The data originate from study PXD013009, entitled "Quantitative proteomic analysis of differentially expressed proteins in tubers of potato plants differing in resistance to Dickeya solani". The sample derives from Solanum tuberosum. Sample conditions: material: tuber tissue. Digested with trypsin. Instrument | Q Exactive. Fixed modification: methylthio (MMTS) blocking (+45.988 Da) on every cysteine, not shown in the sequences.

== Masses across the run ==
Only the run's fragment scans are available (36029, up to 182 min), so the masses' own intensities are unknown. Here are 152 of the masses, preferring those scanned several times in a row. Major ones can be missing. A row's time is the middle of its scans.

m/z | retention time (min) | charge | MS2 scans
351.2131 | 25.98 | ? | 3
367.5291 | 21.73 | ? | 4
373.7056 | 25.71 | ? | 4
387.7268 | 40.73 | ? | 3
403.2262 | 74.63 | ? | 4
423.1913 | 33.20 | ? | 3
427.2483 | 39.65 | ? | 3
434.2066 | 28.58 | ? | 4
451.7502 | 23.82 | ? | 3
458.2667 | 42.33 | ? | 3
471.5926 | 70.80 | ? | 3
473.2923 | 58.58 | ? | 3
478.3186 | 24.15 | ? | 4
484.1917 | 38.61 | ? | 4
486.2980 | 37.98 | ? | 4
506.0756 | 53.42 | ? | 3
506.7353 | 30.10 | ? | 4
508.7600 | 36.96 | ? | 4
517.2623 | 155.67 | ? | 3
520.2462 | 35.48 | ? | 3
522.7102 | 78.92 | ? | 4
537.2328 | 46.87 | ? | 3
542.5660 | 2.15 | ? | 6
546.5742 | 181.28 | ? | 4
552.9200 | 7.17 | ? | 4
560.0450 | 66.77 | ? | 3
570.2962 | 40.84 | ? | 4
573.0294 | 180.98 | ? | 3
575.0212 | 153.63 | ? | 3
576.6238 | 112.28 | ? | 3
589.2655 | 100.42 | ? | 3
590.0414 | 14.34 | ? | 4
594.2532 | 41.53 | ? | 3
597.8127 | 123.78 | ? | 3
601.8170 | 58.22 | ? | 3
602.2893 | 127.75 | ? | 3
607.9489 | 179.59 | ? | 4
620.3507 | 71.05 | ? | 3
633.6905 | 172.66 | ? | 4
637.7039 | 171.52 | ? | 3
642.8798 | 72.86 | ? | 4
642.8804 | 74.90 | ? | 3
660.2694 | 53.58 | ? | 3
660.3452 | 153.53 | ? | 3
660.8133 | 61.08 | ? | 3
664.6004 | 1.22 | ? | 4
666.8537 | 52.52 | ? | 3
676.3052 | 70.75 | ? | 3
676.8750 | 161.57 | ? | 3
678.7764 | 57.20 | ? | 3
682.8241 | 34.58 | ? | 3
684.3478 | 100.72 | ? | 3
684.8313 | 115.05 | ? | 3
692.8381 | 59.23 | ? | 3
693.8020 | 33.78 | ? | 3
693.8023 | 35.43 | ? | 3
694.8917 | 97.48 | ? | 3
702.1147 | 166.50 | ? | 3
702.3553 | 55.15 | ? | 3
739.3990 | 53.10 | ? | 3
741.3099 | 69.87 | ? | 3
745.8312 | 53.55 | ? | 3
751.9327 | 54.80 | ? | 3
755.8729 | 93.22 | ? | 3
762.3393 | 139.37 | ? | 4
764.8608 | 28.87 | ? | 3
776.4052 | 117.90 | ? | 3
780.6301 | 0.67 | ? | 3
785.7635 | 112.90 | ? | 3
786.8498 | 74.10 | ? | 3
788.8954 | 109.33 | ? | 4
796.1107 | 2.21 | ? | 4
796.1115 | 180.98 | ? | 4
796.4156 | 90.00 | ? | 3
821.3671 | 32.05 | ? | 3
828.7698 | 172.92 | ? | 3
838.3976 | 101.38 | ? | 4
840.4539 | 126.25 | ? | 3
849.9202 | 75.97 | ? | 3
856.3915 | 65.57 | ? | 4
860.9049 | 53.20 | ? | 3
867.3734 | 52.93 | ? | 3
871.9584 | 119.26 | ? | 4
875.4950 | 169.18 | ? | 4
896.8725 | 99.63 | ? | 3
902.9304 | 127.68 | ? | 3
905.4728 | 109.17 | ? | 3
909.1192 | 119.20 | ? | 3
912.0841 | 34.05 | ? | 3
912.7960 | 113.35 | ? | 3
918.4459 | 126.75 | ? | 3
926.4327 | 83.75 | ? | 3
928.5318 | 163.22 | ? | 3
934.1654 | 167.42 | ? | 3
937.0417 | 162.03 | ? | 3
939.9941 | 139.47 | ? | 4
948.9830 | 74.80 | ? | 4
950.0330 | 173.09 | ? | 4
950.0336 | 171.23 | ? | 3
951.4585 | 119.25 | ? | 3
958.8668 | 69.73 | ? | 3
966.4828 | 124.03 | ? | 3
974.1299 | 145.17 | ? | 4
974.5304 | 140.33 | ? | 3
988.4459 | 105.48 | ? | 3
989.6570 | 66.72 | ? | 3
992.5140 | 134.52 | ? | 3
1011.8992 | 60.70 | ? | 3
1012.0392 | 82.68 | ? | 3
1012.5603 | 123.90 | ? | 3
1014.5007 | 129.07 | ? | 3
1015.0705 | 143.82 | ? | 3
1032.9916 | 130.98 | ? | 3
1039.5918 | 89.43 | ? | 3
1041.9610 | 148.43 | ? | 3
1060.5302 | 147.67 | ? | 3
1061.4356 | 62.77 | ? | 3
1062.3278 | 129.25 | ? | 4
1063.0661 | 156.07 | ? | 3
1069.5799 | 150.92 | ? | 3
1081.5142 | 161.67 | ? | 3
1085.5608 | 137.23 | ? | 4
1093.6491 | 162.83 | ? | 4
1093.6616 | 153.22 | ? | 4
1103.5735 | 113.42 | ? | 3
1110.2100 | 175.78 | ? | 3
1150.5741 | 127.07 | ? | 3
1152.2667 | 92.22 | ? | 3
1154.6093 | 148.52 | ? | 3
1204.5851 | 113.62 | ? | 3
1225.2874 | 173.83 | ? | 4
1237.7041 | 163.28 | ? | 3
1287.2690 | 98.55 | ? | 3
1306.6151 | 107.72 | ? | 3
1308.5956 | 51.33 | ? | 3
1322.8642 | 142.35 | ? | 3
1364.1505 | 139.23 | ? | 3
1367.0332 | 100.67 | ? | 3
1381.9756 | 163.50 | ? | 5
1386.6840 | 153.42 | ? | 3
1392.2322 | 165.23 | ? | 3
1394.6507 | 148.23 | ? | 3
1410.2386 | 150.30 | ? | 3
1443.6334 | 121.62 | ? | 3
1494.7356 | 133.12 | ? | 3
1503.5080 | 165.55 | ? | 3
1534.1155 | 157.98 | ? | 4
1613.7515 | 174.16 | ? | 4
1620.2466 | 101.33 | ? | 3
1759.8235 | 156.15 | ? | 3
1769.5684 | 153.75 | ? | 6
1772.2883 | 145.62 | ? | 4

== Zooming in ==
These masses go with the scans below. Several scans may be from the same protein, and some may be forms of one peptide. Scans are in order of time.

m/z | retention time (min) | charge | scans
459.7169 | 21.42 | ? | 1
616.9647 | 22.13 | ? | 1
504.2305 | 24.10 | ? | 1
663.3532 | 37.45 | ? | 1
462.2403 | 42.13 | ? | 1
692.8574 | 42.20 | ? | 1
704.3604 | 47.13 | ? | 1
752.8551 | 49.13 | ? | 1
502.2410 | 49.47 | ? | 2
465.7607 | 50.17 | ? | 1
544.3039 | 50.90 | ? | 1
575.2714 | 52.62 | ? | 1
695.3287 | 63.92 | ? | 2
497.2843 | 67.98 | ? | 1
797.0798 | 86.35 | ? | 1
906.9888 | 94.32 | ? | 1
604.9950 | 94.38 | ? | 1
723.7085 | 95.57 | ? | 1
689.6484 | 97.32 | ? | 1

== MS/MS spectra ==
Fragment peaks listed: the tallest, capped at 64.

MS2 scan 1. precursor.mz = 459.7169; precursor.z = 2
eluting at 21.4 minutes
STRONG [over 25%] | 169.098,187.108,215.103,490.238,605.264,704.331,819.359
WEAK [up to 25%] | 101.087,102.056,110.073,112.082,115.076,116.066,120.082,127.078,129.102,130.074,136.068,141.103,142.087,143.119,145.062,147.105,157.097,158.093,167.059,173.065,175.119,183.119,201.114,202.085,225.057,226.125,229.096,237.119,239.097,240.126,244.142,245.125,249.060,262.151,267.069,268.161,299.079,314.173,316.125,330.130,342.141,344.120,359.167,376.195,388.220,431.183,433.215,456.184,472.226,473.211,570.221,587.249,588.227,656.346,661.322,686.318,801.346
Rank 1: VDVDGGNSR (prob. 0.99)
Matched peaks:
y1-NH3: 158.093
y1: 175.119
a2: 187.108
b2: 215.103
int GGN: 229.096
y2-H2O: 244.142
y2-NH3: 245.125
y2: 262.151
b3: 314.173
int GGNS: 316.125
int DVD: 330.130
int DGGN: 344.120
y3-NH3: 359.167
y3: 376.195
y4: 433.215
y5-H2O: 472.226
y5-NH3: 473.211
y5: 490.238
y6-H2O: 587.249
y6: 605.264
y7-H2O: 686.318
y7: 704.331
y8-H2O: 801.346
y8: 819.359

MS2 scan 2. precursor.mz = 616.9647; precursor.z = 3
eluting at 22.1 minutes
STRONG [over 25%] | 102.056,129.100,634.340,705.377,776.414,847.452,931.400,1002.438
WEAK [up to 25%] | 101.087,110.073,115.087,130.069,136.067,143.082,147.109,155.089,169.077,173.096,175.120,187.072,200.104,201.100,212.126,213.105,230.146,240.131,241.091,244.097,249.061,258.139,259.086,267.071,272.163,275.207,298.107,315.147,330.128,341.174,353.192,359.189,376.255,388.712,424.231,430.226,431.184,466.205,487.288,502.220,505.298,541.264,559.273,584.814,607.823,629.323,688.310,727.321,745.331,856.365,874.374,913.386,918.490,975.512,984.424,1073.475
Rank 1: KETAEEGEGAAAAEETKK (prob. 0.99)
Matched peaks:
immonium E: 102.056
int AA-CO: 115.087
int AA: 143.082
int EG: 187.072
int GAA: 200.104
b2-H2O: 240.131
y2: 275.207
int AEE: 330.128
y6 2+: 353.192
b3: 359.189
y3: 376.255
y7 2+: 388.712
y8 2+: 424.231
b4: 430.226
b9 2+: 466.205
y4-H2O: 487.288
y4: 505.298
b5-H2O: 541.264
b5: 559.273
y5: 634.340
b6: 688.310
y6: 705.377
b7-H2O: 727.321
b7: 745.331
y7: 776.414
y8: 847.452
b8-H2O: 856.365
b8: 874.374
b9-H2O: 913.386
y9: 918.490
b9: 931.400
y10: 975.512
b10-H2O: 984.424
b10: 1002.438
b11: 1073.475

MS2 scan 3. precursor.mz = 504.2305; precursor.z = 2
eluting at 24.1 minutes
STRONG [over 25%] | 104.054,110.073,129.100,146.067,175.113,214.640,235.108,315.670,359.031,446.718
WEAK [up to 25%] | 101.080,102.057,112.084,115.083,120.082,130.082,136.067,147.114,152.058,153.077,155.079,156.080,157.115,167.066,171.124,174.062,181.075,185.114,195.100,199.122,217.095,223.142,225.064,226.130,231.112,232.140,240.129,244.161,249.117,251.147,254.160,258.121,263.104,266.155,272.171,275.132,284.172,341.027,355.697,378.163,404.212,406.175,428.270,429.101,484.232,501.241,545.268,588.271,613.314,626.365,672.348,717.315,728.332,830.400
Rank 1: DFDSDRPR (prob. 0.70)
Matched peaks:
immonium F: 120.082
a2: 235.108
y2-H2O: 254.160
b2: 263.104
y2: 272.171
y5 2+: 315.670
y3: 428.270
y7 2+: 446.718
y5-NH3: 613.314
y6-NH3: 728.332

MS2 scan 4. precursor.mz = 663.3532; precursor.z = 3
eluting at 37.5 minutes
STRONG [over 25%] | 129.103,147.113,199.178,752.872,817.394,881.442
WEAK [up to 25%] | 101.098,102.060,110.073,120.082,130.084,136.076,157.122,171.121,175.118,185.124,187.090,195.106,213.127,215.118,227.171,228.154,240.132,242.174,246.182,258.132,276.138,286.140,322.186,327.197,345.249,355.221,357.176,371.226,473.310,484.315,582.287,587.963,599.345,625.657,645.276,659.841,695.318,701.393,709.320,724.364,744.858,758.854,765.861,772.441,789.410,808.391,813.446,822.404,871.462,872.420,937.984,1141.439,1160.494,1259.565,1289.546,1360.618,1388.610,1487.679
Rank 1: ILKEGEGYERPNEGAVVK (prob. 0.99)
Matched peaks:
y1-H2O: 129.103
y1-NH3: 130.084
immonium Y: 136.076
y1: 147.113
a2: 199.178
y2: 246.182
y3: 345.249
int EGAV: 357.176
int LKE: 371.226
y5: 473.310
b4: 484.315
y16 3+: 587.963
y17 3+: 625.657
y12 2+: 659.841
y13 2+: 724.364
y14 2+: 752.872
y15-H2O 2+: 808.391
y8: 813.446
y15 2+: 817.394
b15 2+: 822.404
y16 2+: 881.442
y17 2+: 937.984

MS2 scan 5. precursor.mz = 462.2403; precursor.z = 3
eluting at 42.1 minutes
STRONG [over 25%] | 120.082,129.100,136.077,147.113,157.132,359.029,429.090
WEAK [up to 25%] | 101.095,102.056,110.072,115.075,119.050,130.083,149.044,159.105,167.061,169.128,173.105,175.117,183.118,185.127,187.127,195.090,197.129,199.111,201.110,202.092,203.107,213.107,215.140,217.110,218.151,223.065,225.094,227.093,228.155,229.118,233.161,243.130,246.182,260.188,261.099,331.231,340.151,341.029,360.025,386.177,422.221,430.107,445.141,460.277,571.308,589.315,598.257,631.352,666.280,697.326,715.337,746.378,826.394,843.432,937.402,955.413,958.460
Rank 1: ALEIDPDNRDVK (prob. 0.99)
Matched peaks:
immonium E: 102.056
y1: 147.113
a2: 157.132
b2: 185.127
y2: 246.182
int DNR: 386.177
y7 2+: 422.221
int PDNRD: 598.257
y5: 631.352
int PDNRDV: 697.326
y6: 746.378
y7: 843.432
y8: 958.460

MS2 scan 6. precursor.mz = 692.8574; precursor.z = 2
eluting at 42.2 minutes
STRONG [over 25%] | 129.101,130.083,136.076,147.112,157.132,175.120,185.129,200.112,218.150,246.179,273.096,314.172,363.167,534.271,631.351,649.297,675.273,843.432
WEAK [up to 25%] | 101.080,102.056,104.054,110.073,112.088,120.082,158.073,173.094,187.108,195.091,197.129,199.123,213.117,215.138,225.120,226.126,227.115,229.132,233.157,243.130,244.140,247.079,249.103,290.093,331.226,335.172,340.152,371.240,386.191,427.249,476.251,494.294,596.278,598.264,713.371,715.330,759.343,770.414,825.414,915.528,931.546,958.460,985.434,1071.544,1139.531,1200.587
The same neutral mass as scan 5, at another charge and at about the same time. Shared peaks include scan 5's b2, y1, y2, y5, y7 and y8.
Rank 1: ALEIDPDNRDVK (prob. 0.99)
Matched peaks:
immonium E: 102.056
immonium R-NH3: 112.088
y1-H2O: 129.101
y1: 147.112
a2: 157.132
b2: 185.129
y2: 246.179
b3: 314.172
y5: 631.351
y7-H2O: 825.414
y7: 843.432
y8: 958.460
y9: 1071.544
b10: 1139.531
y10: 1200.587

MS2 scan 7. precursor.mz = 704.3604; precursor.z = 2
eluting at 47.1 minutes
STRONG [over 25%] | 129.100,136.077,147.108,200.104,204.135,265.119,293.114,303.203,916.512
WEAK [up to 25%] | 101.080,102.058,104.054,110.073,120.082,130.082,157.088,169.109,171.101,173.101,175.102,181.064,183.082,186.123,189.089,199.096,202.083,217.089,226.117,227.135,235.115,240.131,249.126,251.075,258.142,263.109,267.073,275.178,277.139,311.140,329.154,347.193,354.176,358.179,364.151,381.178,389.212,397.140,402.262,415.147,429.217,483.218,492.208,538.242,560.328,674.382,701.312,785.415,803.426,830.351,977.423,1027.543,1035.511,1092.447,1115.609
Rank 1: YEAQLENGTVVGK (prob. 0.99)
Matched peaks:
immonium Y: 136.077
y2-H2O: 186.123
y2: 204.135
a2: 265.119
b2: 293.114
y3: 303.203
b3: 364.151
b4: 492.208
y7: 674.382
y8-H2O: 785.415
y8: 803.426
y9: 916.512
y10-NH3: 1027.543
y11: 1115.609

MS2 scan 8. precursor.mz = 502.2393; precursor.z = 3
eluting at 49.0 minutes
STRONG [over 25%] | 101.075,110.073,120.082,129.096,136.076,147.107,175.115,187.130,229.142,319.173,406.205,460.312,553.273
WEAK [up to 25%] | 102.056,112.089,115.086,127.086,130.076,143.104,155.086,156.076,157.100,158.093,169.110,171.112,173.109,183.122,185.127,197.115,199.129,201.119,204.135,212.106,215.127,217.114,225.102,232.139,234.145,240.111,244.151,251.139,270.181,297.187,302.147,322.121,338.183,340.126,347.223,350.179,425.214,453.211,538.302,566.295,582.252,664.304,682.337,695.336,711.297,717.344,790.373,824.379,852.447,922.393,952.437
Rank 1: LDSHLEEQFSSGR (prob. 0.99)
Matched peaks:
immonium E: 102.056
immonium H: 110.073
immonium F: 120.082
y1-NH3: 158.093
y2: 232.139
y3-NH3: 302.147
y3: 319.173
int SHL: 338.183
int DSH: 340.126
y4: 406.205
a4: 425.214
b4: 453.211
a5: 538.302
y5: 553.273
b5: 566.295
y6-NH3: 664.304
b6: 695.336
b7: 824.379
y8-NH3: 922.393
b8: 952.437

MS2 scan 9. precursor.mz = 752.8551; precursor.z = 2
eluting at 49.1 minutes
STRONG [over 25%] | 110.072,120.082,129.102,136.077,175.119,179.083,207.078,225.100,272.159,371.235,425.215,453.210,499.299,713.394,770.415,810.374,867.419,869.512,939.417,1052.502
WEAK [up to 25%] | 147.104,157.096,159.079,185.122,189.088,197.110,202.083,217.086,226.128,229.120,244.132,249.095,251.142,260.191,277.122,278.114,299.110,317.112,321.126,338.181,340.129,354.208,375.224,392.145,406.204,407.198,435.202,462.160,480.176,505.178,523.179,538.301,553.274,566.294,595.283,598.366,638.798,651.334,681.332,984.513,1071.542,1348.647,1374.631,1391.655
Same neutral mass as scan 8, in a different charge state and at about the same time. Recurring here: that scan's b4, b5, y4 and y5.
Rank 1: LDSHLEEQFSSGR (prob. 0.99)
Matched peaks:
immonium H: 110.072
immonium F: 120.082
y1: 175.119
b2: 229.120
int SHL: 338.181
y4: 406.204
a4: 425.215
b4-H2O: 435.202
b4: 453.210
a5: 538.301
y5: 553.274
b5: 566.294
y10 2+: 595.283
y11 2+: 638.798
y6: 681.332
y7: 810.374
y8: 939.417
y9: 1052.502

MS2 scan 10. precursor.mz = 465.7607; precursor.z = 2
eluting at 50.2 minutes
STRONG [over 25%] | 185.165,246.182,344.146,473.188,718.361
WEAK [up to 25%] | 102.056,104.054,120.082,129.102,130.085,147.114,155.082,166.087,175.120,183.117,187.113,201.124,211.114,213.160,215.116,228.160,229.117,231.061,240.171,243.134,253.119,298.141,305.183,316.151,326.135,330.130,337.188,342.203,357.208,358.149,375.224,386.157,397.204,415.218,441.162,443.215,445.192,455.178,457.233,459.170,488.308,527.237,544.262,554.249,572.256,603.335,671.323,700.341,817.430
Rank 1: IDVEVEVK (prob. 0.95)
Matched peaks:
immonium E: 102.056
y1-H2O: 129.102
y1-NH3: 130.085
y1: 147.114
a2: 201.124
b2: 229.117
y2: 246.182
int DVE-H2O: 326.135
int DVE: 344.146
y3-H2O: 357.208
y3: 375.224
int DVEV: 443.215
b4: 457.233
y5: 603.335
y7: 817.430

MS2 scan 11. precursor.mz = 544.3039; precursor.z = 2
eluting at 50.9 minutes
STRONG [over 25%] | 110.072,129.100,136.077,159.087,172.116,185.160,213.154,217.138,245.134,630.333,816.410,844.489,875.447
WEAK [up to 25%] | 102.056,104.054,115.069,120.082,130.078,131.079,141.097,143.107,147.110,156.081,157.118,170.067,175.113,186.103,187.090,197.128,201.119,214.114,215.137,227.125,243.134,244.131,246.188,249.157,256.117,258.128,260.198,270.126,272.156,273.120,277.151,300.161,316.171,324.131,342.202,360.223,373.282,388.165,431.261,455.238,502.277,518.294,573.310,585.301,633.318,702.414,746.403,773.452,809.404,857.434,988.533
Rank 1: VLELDSANVK (prob. 0.90)
Matched peaks:
immonium E: 102.056
b3: 342.202
y3: 360.223
y4: 431.261
y5: 518.294
y6: 633.318
y7: 746.403
y8-H2O: 857.434
y8: 875.447
y9: 988.533

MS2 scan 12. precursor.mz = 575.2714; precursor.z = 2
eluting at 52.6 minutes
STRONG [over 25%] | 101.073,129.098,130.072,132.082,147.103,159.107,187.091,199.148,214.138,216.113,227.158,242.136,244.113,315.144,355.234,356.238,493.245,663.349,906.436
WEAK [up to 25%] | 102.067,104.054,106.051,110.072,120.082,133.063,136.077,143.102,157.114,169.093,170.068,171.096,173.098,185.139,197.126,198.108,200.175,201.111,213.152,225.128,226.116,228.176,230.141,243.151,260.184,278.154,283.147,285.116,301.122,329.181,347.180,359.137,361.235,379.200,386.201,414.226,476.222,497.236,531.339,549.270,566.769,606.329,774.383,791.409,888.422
Rank 1: GWDQGINTMK (prob. 0.99)
Matched peaks:
immonium M: 104.054
a2: 216.113
y2: 278.154
int INT: 329.181
b3: 359.137
y3: 379.200
y4-NH3: 476.222
y4: 493.245
y5: 606.329
y6: 663.349
y7-NH3: 774.383
y7: 791.409
y8-H2O: 888.422
y8: 906.436

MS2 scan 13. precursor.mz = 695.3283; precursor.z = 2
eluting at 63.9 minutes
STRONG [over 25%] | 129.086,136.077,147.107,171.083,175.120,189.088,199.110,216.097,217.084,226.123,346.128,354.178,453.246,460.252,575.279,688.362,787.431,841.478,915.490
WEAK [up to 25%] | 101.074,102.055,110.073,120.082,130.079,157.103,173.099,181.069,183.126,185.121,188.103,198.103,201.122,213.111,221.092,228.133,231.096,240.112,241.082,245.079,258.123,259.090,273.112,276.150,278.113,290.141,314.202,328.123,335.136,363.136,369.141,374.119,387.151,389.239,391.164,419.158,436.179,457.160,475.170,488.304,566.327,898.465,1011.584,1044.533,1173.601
Rank 1: TDEEQVIDGLDR (prob. 0.99)
Matched peaks:
immonium E: 102.055
y1: 175.120
a2: 189.088
b2: 217.084
y2: 290.141
b3: 346.128
int EEQ-H2O: 369.141
int DEE: 374.119
int EEQ: 387.151
b4-H2O: 457.160
y4: 460.252
b4: 475.170
y5: 575.279
y6: 688.362
y7: 787.431
y8-NH3: 898.465
y8: 915.490
y9: 1044.533

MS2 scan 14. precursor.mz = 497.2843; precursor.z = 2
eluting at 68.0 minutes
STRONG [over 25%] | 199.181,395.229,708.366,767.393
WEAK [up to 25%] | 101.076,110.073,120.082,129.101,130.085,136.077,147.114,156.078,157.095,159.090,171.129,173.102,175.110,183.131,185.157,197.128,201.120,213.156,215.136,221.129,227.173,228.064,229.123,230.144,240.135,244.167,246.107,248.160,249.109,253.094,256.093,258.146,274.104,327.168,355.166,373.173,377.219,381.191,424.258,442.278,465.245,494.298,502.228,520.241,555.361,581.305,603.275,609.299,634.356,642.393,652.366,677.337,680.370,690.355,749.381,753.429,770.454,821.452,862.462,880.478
Rank 1: LLDGTVFTK (prob. 0.99)
Matched peaks:
immonium F: 120.082
y1-H2O: 129.101
y1-NH3: 130.085
y1: 147.114
a2: 199.181
b2: 227.173
int GTV-H2O: 240.135
y2: 248.160
int DGT-H2O: 256.093
int GTV: 258.146
int DGT: 274.104
int DGTV: 373.173
y3-H2O: 377.219
y3: 395.229
y4: 494.298
y6-H2O: 634.356
y6: 652.366
y7-H2O: 749.381
y7: 767.393
y8-H2O: 862.462
y8: 880.478

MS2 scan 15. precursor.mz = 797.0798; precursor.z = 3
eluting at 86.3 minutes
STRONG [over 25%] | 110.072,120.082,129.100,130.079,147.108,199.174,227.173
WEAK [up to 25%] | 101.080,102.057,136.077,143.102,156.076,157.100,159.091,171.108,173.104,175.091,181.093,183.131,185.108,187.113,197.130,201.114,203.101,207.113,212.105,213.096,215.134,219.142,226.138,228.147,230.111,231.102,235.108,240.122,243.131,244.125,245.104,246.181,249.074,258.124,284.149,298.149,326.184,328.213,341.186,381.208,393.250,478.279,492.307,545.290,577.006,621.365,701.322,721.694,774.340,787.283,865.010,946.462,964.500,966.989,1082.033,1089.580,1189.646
Rank 1: ILTEGEKWENPKDLDEVFVK (prob. 0.90)
Matched peaks:
immonium F: 120.082
immonium W: 159.091
y3 2+: 197.130
b2: 227.173
y2: 246.181
y3: 393.250
y5: 621.365
y18 3+: 721.694
y8: 964.500
y16 2+: 966.989
y18 2+: 1082.033
y10: 1189.646

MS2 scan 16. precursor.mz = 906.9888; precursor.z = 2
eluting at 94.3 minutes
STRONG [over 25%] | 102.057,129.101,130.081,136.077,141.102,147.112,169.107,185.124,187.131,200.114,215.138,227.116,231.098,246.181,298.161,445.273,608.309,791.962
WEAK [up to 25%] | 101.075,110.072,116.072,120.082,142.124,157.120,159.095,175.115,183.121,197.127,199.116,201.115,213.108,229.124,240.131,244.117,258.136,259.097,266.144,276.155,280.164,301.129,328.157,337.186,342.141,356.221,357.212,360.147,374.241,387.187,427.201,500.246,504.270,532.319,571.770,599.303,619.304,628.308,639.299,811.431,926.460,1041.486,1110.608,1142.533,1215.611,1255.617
Rank 1: DDLRLPTDDTLLAQVK (prob. 0.99)
Matched peaks:
y1-H2O: 129.101
y1: 147.112
y2: 246.181
y3-NH3: 357.212
y3: 374.241
y4: 445.273
b4: 500.246
b10 2+: 571.770
b11-H2O 2+: 619.304
b11 2+: 628.308
y14 2+: 791.962
b7: 811.431
b8: 926.460
b9: 1041.486
b10: 1142.533
b11: 1255.617

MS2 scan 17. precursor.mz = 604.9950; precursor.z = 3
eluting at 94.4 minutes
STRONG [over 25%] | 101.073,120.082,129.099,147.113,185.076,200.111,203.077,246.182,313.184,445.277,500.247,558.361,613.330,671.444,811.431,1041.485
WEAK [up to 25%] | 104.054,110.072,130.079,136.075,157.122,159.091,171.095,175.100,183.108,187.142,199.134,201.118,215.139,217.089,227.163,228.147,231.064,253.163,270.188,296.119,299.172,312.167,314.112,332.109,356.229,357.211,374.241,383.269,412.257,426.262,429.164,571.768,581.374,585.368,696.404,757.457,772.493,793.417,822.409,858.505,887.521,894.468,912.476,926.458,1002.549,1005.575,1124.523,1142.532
The same neutral mass as scan 16, in a different charge state and at about the same time. Shared peaks include that scan's b8, b9, b10, b10 2+, y1, y2, y3 and y4.
Rank 1: DDLRLPTDDTLLAQVK (prob. 0.99)
Matched peaks:
y1: 147.113
int TL: 215.139
b2: 231.064
y2: 246.182
int AQV: 299.172
int TDD: 332.109
y3-H2O: 356.229
y3-NH3: 357.211
y3: 374.241
int LAQV: 412.257
int PTDD: 429.164
y4: 445.277
b4: 500.247
y5: 558.361
b10 2+: 571.768
b5: 613.330
y6: 671.444
y7: 772.493
b7-H2O: 793.417
b7: 811.431
y8: 887.521
b8: 926.458
y9: 1002.549
b9: 1041.485
b10-H2O: 1124.523
b10: 1142.532

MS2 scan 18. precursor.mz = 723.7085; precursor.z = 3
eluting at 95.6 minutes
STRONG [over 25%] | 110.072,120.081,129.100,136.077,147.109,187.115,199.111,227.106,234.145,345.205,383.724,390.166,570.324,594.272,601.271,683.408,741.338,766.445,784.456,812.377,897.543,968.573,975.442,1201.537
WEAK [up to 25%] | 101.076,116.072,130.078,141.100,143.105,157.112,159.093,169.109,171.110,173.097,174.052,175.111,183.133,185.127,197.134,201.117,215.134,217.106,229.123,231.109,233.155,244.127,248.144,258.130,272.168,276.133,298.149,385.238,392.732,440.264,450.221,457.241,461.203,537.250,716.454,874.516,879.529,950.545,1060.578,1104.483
Rank 1: KGEAALLTIAPEYAFGSSESK (prob. 0.99)
Matched peaks:
immonium F: 120.081
immonium Y: 136.077
int AL: 185.127
b5 2+: 229.123
y2: 234.145
int AFG: 276.133
b8-H2O 2+: 383.724
int PEY: 390.166
b8 2+: 392.732
b9-H2O 2+: 440.264
y4: 450.221
b5: 457.241
int APEY: 461.203
y5: 537.250
b6: 570.324
y6: 594.272
y11 2+: 601.271
b7: 683.408
y7: 741.338
b8-H2O: 766.445
b8: 784.456
y8: 812.377
b9-H2O: 879.529
b9: 897.543
b10: 968.573
y9: 975.442
y10: 1104.483
y11: 1201.537

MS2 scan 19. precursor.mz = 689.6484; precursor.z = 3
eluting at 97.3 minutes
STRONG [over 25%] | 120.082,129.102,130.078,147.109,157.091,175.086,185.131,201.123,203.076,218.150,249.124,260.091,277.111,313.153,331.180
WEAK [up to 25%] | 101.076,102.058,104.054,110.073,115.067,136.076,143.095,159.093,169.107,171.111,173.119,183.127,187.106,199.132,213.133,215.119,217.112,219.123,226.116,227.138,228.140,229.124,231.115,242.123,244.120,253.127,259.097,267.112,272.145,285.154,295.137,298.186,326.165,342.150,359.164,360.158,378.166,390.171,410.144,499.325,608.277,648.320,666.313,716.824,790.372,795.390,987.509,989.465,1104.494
Rank 1: SDGVEFTVQDGHFCPALAK (prob. 0.99)
Matched peaks:
immonium H: 110.073
immonium F: 120.082
y1-H2O: 129.102
y2-NH3: 201.123
y2: 218.150
b3: 260.091
int EFT-H2O: 360.158
int EFT: 378.166
y5: 499.325
y6: 648.320
y12 2+: 666.313
y14 2+: 790.372
y7: 795.390
y9: 989.465
y10: 1104.494

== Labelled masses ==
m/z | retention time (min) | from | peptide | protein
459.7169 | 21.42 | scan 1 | VDVDGGNSR | Ras-related protein Rab7 (A0ABQ7WSD5)
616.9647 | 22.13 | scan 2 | KETAEEGEGAAAAEETKK | 40S ribosomal protein S8 (A0ABQ7UKU8)
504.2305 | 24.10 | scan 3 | DFDSDRPR (uncertain) | a variant or close relative of Uncharacterized protein (A0ABQ7WI40), if the peptide is right
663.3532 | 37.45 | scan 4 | ILKEGEGYERPNEGAVVK | 40S ribosomal protein S8 (A0ABQ7UKU8)
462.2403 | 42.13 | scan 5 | ALEIDPDNRDVK | 40S ribosomal protein S8 (A0ABQ7UKU8)
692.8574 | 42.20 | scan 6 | ALEIDPDNRDVK | 40S ribosomal protein S8 (A0ABQ7UKU8)
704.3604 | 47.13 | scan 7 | YEAQLENGTVVGK | 40S ribosomal protein S8 (A0ABQ7UKU8)
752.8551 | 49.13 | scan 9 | LDSHLEEQFSSGR | 40S ribosomal protein S8 (A0ABQ7UKU8)
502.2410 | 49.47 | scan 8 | LDSHLEEQFSSGR | 40S ribosomal protein S8 (A0ABQ7UKU8)
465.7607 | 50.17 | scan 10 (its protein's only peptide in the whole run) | IDVEVEVK | Bet v I/Major latex protein domain-containing protein (A0ABQ7UQI9) (rests on one peptide)
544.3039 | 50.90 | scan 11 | VLELDSANVK | 40S ribosomal protein S8 (A0ABQ7UKU8)
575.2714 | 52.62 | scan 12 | GWDQGINTMK | 40S ribosomal protein S8 (A0ABQ7UKU8)
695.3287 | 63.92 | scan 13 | TDEEQVIDGLDR | 40S ribosomal protein S8 (A0ABQ7UKU8)
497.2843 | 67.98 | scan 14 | LLDGTVFTK | 40S ribosomal protein S8 (A0ABQ7UKU8)
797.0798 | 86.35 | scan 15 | ILTEGEKWENPKDLDEVFVK | 40S ribosomal protein S8 (A0ABQ7UKU8)
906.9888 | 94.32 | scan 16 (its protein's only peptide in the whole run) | DDLRLPTDDTLLAQVK | EIF5A5 (rests on one peptide)
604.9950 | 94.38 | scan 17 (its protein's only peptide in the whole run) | DDLRLPTDDTLLAQVK | EIF5A5 (rests on one peptide)
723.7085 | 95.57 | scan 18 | KGEAALLTIAPEYAFGSSESK | 40S ribosomal protein S8 (A0ABQ7UKU8)
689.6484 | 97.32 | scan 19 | SDGVEFTVQDGHFCPALAK | 40S ribosomal protein S8 (A0ABQ7UKU8)

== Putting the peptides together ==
- Scans 2, 4, 5, 6, 7, 8, 9, 11, 12, 13, 14, 15, 18 and 19: 12 peptides of 40S ribosomal protein S8 (KY290_029454, A0ABQ7UKU8). These scans cover residues 95-104, 159-210, 276-293, 300-308, 324-335, 342-362, 476-485, 510-521, 725-742 and 759-771 of its 813 residues.